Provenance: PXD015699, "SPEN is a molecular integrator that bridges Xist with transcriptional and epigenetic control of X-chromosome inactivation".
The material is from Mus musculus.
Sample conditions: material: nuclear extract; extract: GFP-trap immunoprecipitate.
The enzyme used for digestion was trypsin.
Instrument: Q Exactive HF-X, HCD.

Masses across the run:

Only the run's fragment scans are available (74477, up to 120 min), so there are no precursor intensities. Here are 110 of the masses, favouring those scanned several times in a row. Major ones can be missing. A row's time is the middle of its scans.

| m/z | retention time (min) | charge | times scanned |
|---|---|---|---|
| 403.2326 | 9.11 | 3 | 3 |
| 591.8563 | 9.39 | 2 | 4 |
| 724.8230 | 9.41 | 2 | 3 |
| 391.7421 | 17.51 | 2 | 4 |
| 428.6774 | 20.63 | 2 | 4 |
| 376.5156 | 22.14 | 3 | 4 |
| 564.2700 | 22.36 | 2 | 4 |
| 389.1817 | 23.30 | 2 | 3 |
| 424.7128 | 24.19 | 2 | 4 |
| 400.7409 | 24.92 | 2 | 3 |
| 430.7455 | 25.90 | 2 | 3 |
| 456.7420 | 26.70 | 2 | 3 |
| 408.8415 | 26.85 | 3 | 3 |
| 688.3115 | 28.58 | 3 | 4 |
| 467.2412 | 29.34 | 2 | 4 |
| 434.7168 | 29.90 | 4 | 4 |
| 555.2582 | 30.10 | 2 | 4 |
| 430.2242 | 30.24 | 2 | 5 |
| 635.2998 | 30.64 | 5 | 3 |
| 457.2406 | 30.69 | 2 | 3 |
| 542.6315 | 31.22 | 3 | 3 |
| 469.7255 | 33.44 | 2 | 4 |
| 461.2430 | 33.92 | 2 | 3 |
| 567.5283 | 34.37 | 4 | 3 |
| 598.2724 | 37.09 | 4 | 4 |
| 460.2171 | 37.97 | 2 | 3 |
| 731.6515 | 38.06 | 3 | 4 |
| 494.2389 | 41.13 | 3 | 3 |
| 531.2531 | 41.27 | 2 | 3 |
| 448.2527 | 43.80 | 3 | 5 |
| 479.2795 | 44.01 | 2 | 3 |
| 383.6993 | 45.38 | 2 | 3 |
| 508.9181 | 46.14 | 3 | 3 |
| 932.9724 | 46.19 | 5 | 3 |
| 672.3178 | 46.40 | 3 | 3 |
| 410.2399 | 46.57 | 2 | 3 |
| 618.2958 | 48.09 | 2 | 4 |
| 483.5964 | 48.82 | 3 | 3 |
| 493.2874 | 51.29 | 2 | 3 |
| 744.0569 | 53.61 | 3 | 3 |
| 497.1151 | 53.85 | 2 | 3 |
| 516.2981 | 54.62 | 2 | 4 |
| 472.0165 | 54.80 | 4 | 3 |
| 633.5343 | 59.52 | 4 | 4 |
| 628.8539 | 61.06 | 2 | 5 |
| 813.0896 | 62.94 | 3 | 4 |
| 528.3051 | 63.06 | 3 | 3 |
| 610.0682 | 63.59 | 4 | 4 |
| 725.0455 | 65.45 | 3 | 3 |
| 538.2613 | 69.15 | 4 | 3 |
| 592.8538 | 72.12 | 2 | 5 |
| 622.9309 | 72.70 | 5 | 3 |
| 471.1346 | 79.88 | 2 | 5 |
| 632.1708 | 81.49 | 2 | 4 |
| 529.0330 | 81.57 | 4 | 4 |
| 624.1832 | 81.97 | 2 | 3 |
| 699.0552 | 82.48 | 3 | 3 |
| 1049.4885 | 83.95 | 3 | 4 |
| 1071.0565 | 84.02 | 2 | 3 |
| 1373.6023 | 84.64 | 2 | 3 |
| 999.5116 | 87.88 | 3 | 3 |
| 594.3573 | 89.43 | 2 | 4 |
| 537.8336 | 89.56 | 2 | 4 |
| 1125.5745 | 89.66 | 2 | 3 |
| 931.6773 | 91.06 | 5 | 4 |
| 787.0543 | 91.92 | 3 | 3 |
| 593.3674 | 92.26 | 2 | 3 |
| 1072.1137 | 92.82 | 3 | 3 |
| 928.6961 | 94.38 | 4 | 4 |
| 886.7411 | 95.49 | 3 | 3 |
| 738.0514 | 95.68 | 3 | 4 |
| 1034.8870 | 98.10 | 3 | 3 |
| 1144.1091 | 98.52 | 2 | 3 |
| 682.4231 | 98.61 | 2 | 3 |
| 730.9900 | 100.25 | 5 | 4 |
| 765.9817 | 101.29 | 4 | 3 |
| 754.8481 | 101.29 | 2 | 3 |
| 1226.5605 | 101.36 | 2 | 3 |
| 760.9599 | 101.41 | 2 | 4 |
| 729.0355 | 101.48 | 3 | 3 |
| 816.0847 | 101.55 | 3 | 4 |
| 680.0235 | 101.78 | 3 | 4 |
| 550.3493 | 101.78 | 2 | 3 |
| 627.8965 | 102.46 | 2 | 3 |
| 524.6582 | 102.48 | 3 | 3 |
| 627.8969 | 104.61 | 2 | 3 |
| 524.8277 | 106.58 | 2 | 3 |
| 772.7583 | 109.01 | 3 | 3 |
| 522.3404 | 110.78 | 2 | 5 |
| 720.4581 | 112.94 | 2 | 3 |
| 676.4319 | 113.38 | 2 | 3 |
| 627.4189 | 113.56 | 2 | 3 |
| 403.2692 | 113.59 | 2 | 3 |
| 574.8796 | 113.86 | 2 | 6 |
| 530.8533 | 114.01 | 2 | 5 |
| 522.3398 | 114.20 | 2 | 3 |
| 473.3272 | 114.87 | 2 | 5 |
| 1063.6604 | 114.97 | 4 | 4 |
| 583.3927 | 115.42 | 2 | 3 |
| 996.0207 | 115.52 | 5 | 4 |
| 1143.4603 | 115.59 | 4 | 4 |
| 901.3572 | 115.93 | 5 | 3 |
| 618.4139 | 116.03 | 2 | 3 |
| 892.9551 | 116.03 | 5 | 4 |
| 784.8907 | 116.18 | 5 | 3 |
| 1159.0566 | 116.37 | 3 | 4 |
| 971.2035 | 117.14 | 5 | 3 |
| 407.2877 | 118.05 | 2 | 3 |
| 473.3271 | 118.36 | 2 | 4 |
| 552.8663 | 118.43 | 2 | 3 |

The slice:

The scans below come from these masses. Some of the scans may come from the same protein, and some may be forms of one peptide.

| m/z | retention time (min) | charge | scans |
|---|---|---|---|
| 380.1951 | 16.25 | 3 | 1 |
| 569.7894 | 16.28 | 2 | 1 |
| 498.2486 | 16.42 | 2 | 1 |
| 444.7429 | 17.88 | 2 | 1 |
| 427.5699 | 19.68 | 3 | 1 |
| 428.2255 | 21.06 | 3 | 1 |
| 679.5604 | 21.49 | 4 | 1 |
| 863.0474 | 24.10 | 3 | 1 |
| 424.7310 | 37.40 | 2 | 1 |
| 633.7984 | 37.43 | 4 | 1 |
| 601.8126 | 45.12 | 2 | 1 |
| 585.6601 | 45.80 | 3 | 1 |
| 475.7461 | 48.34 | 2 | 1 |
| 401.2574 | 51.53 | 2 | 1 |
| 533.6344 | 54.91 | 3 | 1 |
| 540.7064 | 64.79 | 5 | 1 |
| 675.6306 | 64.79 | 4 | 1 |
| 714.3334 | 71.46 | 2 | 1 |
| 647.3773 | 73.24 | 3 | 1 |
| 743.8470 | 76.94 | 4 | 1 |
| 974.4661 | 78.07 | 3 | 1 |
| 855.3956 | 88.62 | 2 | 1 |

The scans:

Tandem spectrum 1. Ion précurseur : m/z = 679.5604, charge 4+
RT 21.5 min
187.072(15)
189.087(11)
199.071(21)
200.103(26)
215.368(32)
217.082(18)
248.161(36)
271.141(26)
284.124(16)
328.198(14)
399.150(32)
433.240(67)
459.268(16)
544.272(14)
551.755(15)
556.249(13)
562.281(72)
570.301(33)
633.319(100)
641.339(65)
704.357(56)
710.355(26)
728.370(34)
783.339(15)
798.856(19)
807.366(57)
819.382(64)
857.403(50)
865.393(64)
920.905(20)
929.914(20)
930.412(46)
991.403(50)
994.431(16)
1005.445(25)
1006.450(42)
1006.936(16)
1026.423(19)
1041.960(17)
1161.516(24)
Putative peptide: KAQGGQASEEGADRNGGPGEDAAEGQTK (very strong, 99%)
Protein: Cell growth-regulating nucleolar protein (Lyar, Q08288)
Annotation: 248.161 [y2] | 433.240 [y4] | 562.281 [y5] | 633.319 [y6] | 704.357 [y7] | 819.382 [y8] | 1005.445 [y10] | 551.755 [y11²⁺] | 865.393 [y18²⁺] | 929.914 [y19²⁺] | 994.431 [y20²⁺] | 328.198 [b3] | 570.301 [b6] | 641.339 [b7] | 728.370 [b8] | 857.403 [b9] | 807.366 [b17²⁺] | 1006.450 [b21²⁺] | 1041.960 [b22²⁺] | 544.272 [y5-H2O] | 930.412 [y9-H2O] | 920.905 [y19-H2O²⁺] | 710.355 [b8-H2O] | 798.856 [b17-NH3²⁺] | 1161.516 [b25-H2O²⁺] | 187.072 [internal-EG] | 189.087 [internal-SE-CO] | 199.071 [internal-SE-H2O] | 200.103 [internal-AQ] | 217.082 [internal-SE] | 284.124 [internal-PGE] | 399.150 [internal-PGED]

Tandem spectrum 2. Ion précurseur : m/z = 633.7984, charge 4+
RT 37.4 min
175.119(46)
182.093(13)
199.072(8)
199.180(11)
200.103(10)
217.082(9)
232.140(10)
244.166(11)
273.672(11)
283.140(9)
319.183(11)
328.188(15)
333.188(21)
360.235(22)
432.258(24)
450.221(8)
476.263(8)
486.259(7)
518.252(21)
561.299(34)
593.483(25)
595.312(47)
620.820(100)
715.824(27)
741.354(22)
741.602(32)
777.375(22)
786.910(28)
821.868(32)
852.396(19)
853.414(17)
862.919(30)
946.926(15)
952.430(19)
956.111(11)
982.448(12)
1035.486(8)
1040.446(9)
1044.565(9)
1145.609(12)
Putative peptide: FEKEGTRGHQMEPDLSEEVSAR (strong, 90%)
Protein: Sentrin-specific protease 2 (Senp2, Q91ZX6)
Annotation: 175.119 [y1] | 333.188 [y3] | 432.258 [y4] | 561.299 [y5] | 777.375 [y7] | 715.824 [b12²⁺] | 821.868 [b14²⁺]

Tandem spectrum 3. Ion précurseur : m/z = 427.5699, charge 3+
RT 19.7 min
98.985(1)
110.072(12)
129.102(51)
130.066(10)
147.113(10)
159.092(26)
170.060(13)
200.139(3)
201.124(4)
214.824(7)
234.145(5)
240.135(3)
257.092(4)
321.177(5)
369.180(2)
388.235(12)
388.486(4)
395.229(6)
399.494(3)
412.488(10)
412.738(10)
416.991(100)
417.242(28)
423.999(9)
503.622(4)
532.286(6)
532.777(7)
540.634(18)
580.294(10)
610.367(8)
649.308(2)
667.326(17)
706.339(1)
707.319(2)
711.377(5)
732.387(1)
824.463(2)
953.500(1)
Putative peptide: AKQEITYRGSK (strong, 90%)
Protein: LINE-1 type transposase domain-containing protein 1 (L1td1, Q587J6)
Annotation: 147.113 [y1] | 234.145 [y2] | 711.377 [y6] | 824.463 [y7] | 412.738 [y7²⁺] | 953.500 [y8] | 200.139 [b2] | 129.102 [y1-H2O] | 532.286 [y9-H2O²⁺] | 532.777 [y9-NH3²⁺]

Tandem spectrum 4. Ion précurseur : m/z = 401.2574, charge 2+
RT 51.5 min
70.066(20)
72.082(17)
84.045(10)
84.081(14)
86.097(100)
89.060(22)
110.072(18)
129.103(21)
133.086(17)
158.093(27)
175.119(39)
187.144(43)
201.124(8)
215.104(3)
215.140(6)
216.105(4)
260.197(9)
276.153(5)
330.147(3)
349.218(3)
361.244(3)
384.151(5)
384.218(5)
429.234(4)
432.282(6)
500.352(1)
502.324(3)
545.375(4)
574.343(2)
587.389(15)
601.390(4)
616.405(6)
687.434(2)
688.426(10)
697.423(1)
Putative peptide: ISVLEIK (strong, 95%)
Protein: Sentrin-specific protease 2 (Senp2, Q91ZX6) (or a close relative)
Annotation: 260.197 [y2] | 502.324 [y4] | 601.390 [y5] | 688.426 [y6] | 201.124 [b2] | 129.103 [y1-H2O] | 429.234 [internal-SVLE] | 72.082 [imm(V)] | 84.045 [imm(E-H2O)] | 84.081 [imm(K-NH3)] | 86.097 [imm(L/I)]

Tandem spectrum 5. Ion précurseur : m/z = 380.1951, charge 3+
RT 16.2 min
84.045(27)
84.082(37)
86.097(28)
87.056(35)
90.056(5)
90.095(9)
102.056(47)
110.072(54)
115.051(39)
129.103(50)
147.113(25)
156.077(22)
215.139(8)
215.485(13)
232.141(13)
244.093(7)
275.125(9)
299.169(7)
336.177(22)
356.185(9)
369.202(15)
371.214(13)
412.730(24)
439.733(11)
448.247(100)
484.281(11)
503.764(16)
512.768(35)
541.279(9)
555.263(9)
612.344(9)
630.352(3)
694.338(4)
Putative peptide: GGEALRGEHGR (very strong, 99%)
Protein: LINE-1 type transposase domain-containing protein 1 (L1td1, Q587J6)
Annotation: 232.141 [y2] | 369.202 [y3] | 555.263 [y5] | 356.185 [y6²⁺] | 412.730 [y7²⁺] | 448.247 [y8²⁺] | 299.169 [y8³⁺] | 512.768 [y9²⁺] | 541.279 [y10²⁺] | 115.051 [b2] | 244.093 [b3] | 694.338 [y6-NH3] | 439.733 [y8-NH3²⁺] | 503.764 [y9-H2O²⁺] | 87.056 [a2] | 84.045 [imm(E-H2O)] | 86.097 [imm(L/I)] | 102.056 [imm(E)] | 110.072 [imm(H)]

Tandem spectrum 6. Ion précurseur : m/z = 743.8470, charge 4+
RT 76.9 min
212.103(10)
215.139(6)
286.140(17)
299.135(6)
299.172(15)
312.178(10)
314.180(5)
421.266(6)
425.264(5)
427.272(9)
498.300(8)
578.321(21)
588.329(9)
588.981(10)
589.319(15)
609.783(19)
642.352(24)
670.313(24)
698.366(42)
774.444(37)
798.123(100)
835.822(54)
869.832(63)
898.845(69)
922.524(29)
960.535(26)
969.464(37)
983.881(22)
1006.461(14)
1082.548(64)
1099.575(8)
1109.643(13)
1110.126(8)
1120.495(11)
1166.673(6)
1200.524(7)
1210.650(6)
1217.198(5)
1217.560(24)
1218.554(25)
Putative peptide: no confident match

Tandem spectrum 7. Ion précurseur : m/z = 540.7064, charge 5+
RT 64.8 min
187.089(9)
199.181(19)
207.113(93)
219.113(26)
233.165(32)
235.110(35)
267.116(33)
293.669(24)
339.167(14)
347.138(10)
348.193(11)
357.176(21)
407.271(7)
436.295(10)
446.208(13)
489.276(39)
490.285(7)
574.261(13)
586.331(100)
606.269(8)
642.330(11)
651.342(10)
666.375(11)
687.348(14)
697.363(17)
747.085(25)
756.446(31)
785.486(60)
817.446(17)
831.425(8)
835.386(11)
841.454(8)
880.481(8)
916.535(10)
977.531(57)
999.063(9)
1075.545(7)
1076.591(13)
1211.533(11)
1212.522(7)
Putative peptide: ISFILEKENNPPLKVPTKEDLFK (strong, 90%)
Protein: Sororin (Cdca5, Q9CPY3)
Annotation: 407.271 [y3] | 651.342 [y5] | 880.481 [y7] | 977.531 [y8] | 489.276 [y8²⁺] | 1076.591 [y9] | 756.446 [y13²⁺] | 999.063 [y17²⁺] | 666.375 [y17³⁺] | 747.085 [y19³⁺] | 348.193 [b3] | 436.295 [internal-PPLK]

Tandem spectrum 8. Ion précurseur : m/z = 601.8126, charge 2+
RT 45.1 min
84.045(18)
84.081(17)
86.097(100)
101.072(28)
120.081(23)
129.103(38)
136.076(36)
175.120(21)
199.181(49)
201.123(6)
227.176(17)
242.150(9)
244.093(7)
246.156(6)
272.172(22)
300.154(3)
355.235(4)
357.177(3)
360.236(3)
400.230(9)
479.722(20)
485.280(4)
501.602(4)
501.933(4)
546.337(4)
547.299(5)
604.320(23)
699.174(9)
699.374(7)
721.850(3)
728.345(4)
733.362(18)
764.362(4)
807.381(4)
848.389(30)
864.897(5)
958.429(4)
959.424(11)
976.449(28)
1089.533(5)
Putative peptide: ILQDEGFQPR (very strong, 99%)
Protein: LINE-1 type transposase domain-containing protein 1 (L1td1, Q587J6)
Annotation: 175.120 [y1] | 272.172 [y2] | 400.230 [y3] | 547.299 [y4] | 604.320 [y5] | 733.362 [y6] | 848.389 [y7] | 976.449 [y8] | 1089.533 [y9] | 227.176 [b2] | 355.235 [b3] | 958.429 [y8-H2O] | 959.424 [y8-NH3] | 479.722 [y8-H2O²⁺] | 199.181 [a2] | 242.150 [internal-LQ] | 244.093 [internal-QD] | 357.177 [internal-LQD] | 84.045 [imm(E-H2O)] | 86.097 [imm(L/I)] | 101.072 [imm(Q)] | 120.081 [imm(F)]

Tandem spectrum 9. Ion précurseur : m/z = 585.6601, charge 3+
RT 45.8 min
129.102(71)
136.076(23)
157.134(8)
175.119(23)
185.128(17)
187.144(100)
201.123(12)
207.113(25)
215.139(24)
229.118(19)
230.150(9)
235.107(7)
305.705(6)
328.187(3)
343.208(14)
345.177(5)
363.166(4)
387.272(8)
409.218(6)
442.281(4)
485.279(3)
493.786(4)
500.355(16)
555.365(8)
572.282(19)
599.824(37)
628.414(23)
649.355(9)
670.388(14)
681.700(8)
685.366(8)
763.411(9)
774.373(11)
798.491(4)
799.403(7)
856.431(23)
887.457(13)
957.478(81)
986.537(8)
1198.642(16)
Putative peptide: TKDLVPDSTKDLVPAR (very strong, 99%)
Protein: Sororin (Cdca5, Q9CPY3)
Annotation: 175.119 [y1] | 343.208 [y3] | 442.281 [y4] | 555.365 [y5] | 670.388 [y6] | 798.491 [y7] | 493.786 [y9²⁺] | 1198.642 [y11] | 599.824 [y11²⁺] | 649.355 [y12²⁺] | 763.411 [y14²⁺] | 230.150 [b2] | 345.177 [b3] | 856.431 [b8] | 957.478 [b9] | 485.279 [y9-NH3²⁺] | 328.187 [internal-DLV]

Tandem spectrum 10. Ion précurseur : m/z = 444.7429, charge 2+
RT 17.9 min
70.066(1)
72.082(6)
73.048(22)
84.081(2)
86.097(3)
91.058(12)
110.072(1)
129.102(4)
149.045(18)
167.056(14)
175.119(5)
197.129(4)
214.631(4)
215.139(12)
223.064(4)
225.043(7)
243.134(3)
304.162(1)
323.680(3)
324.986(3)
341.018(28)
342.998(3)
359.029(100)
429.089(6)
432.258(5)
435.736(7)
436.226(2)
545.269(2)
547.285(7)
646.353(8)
Putative peptide: EIVDKER (very strong, 99%)
Protein: LINE-1 type transposase domain-containing protein 1 (L1td1, Q587J6)
Annotation: 175.119 [y1] | 304.162 [y2] | 432.258 [y3] | 547.285 [y4] | 646.353 [y5] | 323.680 [y5²⁺] | 243.134 [b2] | 215.139 [a2] | 435.736 [prec-H2O²⁺] | 436.226 [prec-NH3²⁺] | 72.082 [imm(V)] | 84.081 [imm(K-NH3)] | 86.097 [imm(L/I)]

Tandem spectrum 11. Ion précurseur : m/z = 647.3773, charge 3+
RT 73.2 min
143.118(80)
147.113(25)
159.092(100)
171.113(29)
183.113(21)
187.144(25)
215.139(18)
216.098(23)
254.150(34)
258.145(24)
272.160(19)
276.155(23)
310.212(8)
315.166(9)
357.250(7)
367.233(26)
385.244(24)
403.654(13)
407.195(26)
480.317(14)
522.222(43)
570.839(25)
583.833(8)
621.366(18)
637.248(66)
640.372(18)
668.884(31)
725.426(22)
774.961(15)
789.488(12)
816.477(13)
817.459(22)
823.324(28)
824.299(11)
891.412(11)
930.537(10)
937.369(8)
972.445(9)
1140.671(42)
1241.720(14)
Putative peptide: LSALSQVTPLLTNIEKGR (strong, 90%)
Protein: LINE-1 type transposase domain-containing protein 1 (L1td1, Q587J6)
Annotation: 817.459 [y7] | 930.537 [y8] | 1140.671 [y10] | 570.839 [y10²⁺] | 1241.720 [y11] | 621.366 [y11²⁺] | 272.160 [b3] | 385.244 [b4] | 183.113 [b2-H2O] | 254.150 [b3-H2O] | 367.233 [b4-H2O] | 357.250 [a4] | 315.166 [internal-SQV]

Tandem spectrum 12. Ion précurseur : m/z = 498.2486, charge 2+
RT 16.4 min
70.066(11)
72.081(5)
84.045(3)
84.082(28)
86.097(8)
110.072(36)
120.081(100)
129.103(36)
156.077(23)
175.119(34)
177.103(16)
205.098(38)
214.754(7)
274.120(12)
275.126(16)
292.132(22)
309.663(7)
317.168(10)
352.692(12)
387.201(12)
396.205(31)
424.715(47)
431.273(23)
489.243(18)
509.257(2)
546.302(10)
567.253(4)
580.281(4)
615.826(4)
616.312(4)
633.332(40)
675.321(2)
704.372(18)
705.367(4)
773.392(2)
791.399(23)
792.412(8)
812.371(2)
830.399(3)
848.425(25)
Putative peptide: FGSASDKQR (very strong, 99%)
Protein: LINE-1 type transposase domain-containing protein 1 (L1td1, Q587J6)
Annotation: 175.119 [y1] | 431.273 [y3] | 546.302 [y4] | 633.332 [y5] | 317.168 [y5²⁺] | 704.372 [y6] | 352.692 [y6²⁺] | 791.399 [y7] | 396.205 [y7²⁺] | 848.425 [y8] | 424.715 [y8²⁺] | 205.098 [b2] | 292.132 [b3] | 616.312 [y5-NH3] | 773.392 [y7-H2O] | 387.201 [y7-H2O²⁺] | 274.120 [b3-H2O] | 177.103 [a2] | 489.243 [prec-H2O²⁺] | 84.045 [imm(Q-NH3)] | 84.082 [imm(K-NH3)] | 120.081 [imm(F)]

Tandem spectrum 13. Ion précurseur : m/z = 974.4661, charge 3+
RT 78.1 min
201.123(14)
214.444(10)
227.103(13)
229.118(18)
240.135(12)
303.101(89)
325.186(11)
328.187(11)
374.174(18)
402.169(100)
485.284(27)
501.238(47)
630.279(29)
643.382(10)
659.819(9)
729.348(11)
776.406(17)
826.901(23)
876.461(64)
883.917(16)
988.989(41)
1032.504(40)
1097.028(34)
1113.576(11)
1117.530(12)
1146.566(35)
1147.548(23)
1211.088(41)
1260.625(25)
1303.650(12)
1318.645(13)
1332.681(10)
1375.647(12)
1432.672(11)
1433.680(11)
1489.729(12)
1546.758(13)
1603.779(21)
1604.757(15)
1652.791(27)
Putative peptide: SASESILGRDLSSWGGPETDPASTMTLR (weak, 60%)
Protein: Protein mono-ADP-ribosyltransferase PARP9 (Parp9, Q8CAS9), if the peptide is right
Annotation: 876.461 [y8] | 659.819 [y12²⁺] | 1375.647 [y13] | 1432.672 [y14] | 1117.530 [y21²⁺] | 1303.650 [b13] | 1489.729 [b14] | 1546.758 [b15] | 1603.779 [b16] | 1433.680 [y14 M+1]

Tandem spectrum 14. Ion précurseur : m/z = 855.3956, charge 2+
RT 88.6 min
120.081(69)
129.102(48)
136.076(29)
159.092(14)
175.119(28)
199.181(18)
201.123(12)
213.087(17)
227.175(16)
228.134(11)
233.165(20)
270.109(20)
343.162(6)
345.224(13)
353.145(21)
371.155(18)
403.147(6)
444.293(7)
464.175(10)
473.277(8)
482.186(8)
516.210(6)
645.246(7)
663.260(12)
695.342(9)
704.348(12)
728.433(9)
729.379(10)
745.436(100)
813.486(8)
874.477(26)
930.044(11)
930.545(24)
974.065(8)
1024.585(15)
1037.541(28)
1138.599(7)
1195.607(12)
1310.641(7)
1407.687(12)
Putative peptide: (+42.01)-MEPDGTYEPGFVGIR (very strong, 99%)
Protein: DNA-directed RNA polymerase II subunit RPB9 (Polr2i, P60898)
Annotation: 175.119 [y1] | 345.224 [y3] | 444.293 [y4] | 745.436 [y7] | 874.477 [y8] | 1037.541 [y9] | 1138.599 [y10] | 1195.607 [y11] | 1310.641 [y12] | 1407.687 [y13] | 704.348 [y13²⁺] | 695.342 [y13-H2O²⁺] | 213.087 [internal-PD] | 270.109 [internal-PDG] | 371.155 [internal-PDGT] | 663.260 [internal-PDGTYE] | 120.081 [imm(F)] | 136.076 [imm(Y)]

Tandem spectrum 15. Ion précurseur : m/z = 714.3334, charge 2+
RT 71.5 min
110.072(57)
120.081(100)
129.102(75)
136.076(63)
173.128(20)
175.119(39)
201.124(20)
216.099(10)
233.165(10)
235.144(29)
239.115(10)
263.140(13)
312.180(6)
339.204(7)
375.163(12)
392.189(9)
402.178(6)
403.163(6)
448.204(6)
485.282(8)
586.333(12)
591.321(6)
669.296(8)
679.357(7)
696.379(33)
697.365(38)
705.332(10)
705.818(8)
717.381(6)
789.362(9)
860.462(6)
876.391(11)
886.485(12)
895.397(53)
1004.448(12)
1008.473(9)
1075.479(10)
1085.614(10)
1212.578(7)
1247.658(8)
Putative peptide: QSGFLPESMFER (strong, 90%)
Protein: Chromodomain-helicase-DNA-binding protein 9 (Chd9, Q8BYH8)
Annotation: 175.119 [y1] | 669.296 [y5] | 895.397 [y7] | 448.204 [y7²⁺] | 1008.473 [y8] | 1212.578 [y10] | 216.099 [b2] | 402.178 [b4-H2O] | 403.163 [b4-NH3] | 705.332 [prec-H2O²⁺] | 705.818 [prec-NH3²⁺] | 120.081 [imm(F)]

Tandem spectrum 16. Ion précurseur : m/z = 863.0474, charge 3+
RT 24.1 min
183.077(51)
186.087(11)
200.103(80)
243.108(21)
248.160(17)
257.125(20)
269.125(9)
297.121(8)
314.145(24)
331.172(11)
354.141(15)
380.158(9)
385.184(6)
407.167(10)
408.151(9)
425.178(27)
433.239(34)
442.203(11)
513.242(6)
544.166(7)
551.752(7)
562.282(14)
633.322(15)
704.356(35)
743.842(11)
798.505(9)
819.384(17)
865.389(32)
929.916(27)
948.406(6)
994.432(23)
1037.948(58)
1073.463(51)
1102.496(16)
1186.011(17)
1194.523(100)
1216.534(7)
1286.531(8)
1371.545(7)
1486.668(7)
Relative to scan 1, this peptide measures about 128.09 Da lighter. The peaks in common include that scan's y5, y6, y7, y8, y11²⁺, y18²⁺, y19²⁺ and y20²⁺. Moved by the same mass: scan 1's b3 to 200.103 (b2 here), b6 to 442.203 (b5 here), b7 to 513.242 (b6 here).
Putative peptide: AQGGQASEEGADRNGGPGEDAAEGQTK (very strong, 99%)
Protein: Cell growth-regulating nucleolar protein (Lyar, Q08288)
Annotation: 248.160 [y2] | 433.239 [y4] | 562.282 [y5] | 633.322 [y6] | 704.356 [y7] | 819.384 [y8] | 1102.496 [y11] | 551.752 [y11²⁺] | 1216.534 [y13] | 1486.668 [y15] | 743.842 [y15²⁺] | 865.389 [y18²⁺] | 929.916 [y19²⁺] | 994.432 [y20²⁺] | 1037.948 [y21²⁺] | 1073.463 [y22²⁺] | 1194.523 [y25²⁺] | 200.103 [b2] | 257.125 [b3] | 314.145 [b4] | 442.203 [b5] | 513.242 [b6] | 1186.011 [y25-NH3²⁺] | 183.077 [b2-NH3] | 297.121 [b4-NH3] | 425.178 [b5-NH3] | 186.087 [internal-QG] | 243.108 [internal-QGG] | 269.125 [internal-GGPG]

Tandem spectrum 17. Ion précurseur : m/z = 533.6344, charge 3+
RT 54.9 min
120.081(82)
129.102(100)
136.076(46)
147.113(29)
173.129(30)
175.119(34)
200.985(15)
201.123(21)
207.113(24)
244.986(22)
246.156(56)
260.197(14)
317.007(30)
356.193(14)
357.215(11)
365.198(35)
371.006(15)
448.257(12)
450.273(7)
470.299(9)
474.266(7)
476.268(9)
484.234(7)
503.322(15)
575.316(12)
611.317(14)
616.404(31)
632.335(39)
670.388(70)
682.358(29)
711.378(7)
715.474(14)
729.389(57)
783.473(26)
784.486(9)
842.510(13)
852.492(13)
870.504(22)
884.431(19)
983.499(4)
Putative peptide: IRLTADLSPGTIDAR (very strong, 99%)
Protein: LINE-1 type transposase domain-containing protein 1 (L1td1, Q587J6)
Annotation: 175.119 [y1] | 246.156 [y2] | 474.266 [y4] | 575.316 [y5] | 632.335 [y6] | 729.389 [y7] | 365.198 [y7²⁺] | 670.388 [b6] | 783.473 [b7] | 870.504 [b8] | 711.378 [y7-H2O] | 356.193 [y7-H2O²⁺] | 852.492 [b8-H2O] | 842.510 [a8]

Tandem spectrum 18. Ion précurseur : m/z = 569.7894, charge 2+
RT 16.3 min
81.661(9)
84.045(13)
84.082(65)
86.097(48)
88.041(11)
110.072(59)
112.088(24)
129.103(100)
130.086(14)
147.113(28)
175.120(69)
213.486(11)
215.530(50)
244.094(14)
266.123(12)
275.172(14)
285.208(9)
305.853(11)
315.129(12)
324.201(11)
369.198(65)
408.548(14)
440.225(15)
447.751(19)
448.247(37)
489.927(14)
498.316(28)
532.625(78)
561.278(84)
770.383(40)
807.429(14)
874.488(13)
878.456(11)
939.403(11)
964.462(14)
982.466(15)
Same neutral mass as scan 5, in a different charge state and at about the same time. Recurring here: that scan's b3, y3 and y8²⁺.
Putative peptide: GGEALRGEHGR (strong, 90%)
Protein: LINE-1 type transposase domain-containing protein 1 (L1td1, Q587J6)
Annotation: 175.120 [y1] | 369.198 [y3] | 448.247 [y8²⁺] | 244.094 [b3] | 315.129 [b4] | 770.383 [b8] | 964.462 [b10] | 807.429 [y7-NH3] | 878.456 [y8-NH3] | 561.278 [prec-NH3²⁺] | 84.045 [imm(E-H2O)] | 86.097 [imm(L/I)] | 110.072 [imm(H)] | 112.088 [imm(R-NH3)]

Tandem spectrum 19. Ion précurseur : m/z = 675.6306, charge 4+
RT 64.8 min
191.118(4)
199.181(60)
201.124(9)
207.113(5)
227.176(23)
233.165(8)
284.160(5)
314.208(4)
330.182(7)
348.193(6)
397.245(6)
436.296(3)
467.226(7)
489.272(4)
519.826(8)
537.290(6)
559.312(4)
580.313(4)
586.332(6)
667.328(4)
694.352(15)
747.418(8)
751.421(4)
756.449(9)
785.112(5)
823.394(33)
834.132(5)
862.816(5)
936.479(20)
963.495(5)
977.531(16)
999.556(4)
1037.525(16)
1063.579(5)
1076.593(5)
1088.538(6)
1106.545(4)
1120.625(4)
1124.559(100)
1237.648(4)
Same neutral mass as scan 7, in a different charge state and at about the same time. Shared peaks include scan 7's b3, y8, y8²⁺, y9 and y13²⁺.
Putative peptide: ISFILEKENNPPLKVPTKEDLFK (strong, 90%)
Protein: Sororin (Cdca5, Q9CPY3)
Annotation: 977.531 [y8] | 489.272 [y8²⁺] | 1076.593 [y9] | 756.449 [y13²⁺] | 1063.579 [y18²⁺] | 862.816 [y22³⁺] | 201.124 [b2] | 348.193 [b3] | 330.182 [b3-H2O]
Further peaks fit a co-eluting peptide: LISTLENLYER (2+), giving 227.176 [b2] | 314.208 [b3] | 467.226 [y3] | 580.313 [y4] | 694.352 [y5] | 823.394 [y6] | 936.479 [y7] | 1037.525 [y8] | 1124.559 [y9] | 1237.648 [y10]

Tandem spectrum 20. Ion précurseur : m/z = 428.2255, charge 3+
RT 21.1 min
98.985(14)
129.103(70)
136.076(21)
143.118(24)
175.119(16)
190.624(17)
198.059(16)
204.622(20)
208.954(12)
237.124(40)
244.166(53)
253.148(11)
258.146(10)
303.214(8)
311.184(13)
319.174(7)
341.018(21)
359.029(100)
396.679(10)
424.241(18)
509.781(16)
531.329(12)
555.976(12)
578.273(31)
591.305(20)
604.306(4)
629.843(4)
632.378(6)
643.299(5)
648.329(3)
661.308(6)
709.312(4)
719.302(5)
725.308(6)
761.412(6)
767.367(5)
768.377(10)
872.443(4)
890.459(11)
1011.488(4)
Putative peptide: TYKEETLDRK (very strong, 99%)
Protein: LINE-1 type transposase domain-containing protein 1 (L1td1, Q587J6)
Annotation: 303.214 [y2] | 531.329 [y4] | 632.378 [y5] | 761.412 [y6] | 890.459 [y7] | 509.781 [y8²⁺] | 591.305 [y9²⁺] | 129.103 [y1-H2O] | 872.443 [y7-H2O] | 237.124 [a2] | 136.076 [imm(Y)]

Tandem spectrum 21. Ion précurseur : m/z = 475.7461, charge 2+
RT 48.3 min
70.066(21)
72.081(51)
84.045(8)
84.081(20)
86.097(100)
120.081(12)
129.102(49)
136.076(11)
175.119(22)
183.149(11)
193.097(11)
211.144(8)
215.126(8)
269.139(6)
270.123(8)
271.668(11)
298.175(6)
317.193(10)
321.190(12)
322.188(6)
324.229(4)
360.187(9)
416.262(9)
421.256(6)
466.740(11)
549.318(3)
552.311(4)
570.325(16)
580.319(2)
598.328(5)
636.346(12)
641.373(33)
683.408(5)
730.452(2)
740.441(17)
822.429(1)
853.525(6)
Putative peptide: QWSQVFR (very strong, 99%)
Protein: LINE-1 type transposase domain-containing protein 1 (L1td1, Q587J6)
Annotation: 175.119 [y1] | 322.188 [y2] | 421.256 [y3] | 549.318 [y4] | 636.346 [y5] | 822.429 [y6] | 466.740 [prec-H2O²⁺] | 72.081 [imm(V)] | 84.045 [imm(Q-NH3)] | 120.081 [imm(F)]

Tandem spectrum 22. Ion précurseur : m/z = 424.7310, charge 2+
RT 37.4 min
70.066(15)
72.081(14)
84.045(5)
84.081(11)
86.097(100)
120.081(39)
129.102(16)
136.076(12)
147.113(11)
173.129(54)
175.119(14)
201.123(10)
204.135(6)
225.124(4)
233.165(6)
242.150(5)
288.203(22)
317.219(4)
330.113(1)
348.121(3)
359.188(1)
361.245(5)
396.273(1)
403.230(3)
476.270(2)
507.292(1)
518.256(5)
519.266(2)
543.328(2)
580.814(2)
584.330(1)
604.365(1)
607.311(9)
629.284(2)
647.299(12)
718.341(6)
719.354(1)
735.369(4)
Putative peptide: IQMDTLK (very strong, 99%)
Protein: Sentrin-specific protease 2 (Senp2, Q91ZX6)
Annotation: 147.113 [y1] | 361.245 [y3] | 476.270 [y4] | 607.311 [y5] | 735.369 [y6] | 242.150 [b2] | 129.102 [y1-H2O] | 718.341 [y6-NH3] | 359.188 [y6-H2O²⁺] | 225.124 [b2-NH3] | 330.113 [internal-MDT-H2O] | 348.121 [internal-MDT] | 84.045 [imm(Q-NH3)] | 84.081 [imm(K-NH3)] | 86.097 [imm(L/I)]

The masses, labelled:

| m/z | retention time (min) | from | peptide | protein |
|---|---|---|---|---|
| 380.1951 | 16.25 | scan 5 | GGEALRGEHGR | L1td1 |
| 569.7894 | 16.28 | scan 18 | GGEALRGEHGR | L1td1 |
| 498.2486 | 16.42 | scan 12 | FGSASDKQR | L1td1 |
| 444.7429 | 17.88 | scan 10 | EIVDKER | L1td1 |
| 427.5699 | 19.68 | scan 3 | AKQEITYRGSK | L1td1 |
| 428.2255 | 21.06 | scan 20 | TYKEETLDRK | L1td1 |
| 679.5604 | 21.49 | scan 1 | KAQGGQASEEGADRNGGPGEDAAEGQTK | Lyar |
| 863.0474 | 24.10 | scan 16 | AQGGQASEEGADRNGGPGEDAAEGQTK | Lyar |
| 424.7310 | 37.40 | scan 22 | IQMDTLK | Senp2 |
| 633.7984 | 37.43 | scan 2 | FEKEGTRGHQMEPDLSEEVSAR | Senp2 |
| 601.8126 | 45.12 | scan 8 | ILQDEGFQPR | L1td1 |
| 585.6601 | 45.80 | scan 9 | TKDLVPDSTKDLVPAR | Cdca5 |
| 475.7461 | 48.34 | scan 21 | QWSQVFR | L1td1 |
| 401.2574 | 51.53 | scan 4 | ISVLEIK | Senp2 (or a close relative) |
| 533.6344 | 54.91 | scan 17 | IRLTADLSPGTIDAR | L1td1 |
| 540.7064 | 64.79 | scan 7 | ISFILEKENNPPLKVPTKEDLFK | Cdca5 |
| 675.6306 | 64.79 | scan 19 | ISFILEKENNPPLKVPTKEDLFK | Cdca5 |
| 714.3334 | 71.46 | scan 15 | QSGFLPESMFER | Chd9 |
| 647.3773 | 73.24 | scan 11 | LSALSQVTPLLTNIEKGR | L1td1 |
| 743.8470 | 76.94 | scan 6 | unknown | - |
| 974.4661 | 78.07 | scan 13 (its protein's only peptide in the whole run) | SASESILGRDLSSWGGPETDPASTMTLR (uncertain) | Parp9, if the peptide is right (rests on one peptide) |
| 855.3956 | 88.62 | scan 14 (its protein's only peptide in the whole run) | (+42.01)-MEPDGTYEPGFVGIR | Polr2i (rests on one peptide) |

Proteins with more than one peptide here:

- Scans 1 and 16: 2 peptides of Cell growth-regulating nucleolar protein (Lyar, Q08288). These scans cover residues 246-273 of its 388 residues.
- Scans 2, 4 and 22: 3 peptides of Sentrin-specific protease 2 (Senp2, Q91ZX6). These scans cover residues 245-251, 306-327 and 342-348 of its 588 residues. 1 of the peptides could also come from a close relative.
- Scans 3, 5, 8, 10, 11, 12, 17, 18, 20 and 21: 9 peptides of LINE-1 type transposase domain-containing protein 1 (L1td1, Q587J6). These scans cover residues 147-157, 219-225, 328-337, 494-511, 602-608, 682-690, 697-722 and 731-740 of its 782 residues.
- Scans 7, 9 and 19: 2 peptides of Sororin (Cdca5, Q9CPY3). These scans cover residues 81-103 and 201-216 of its 264 residues.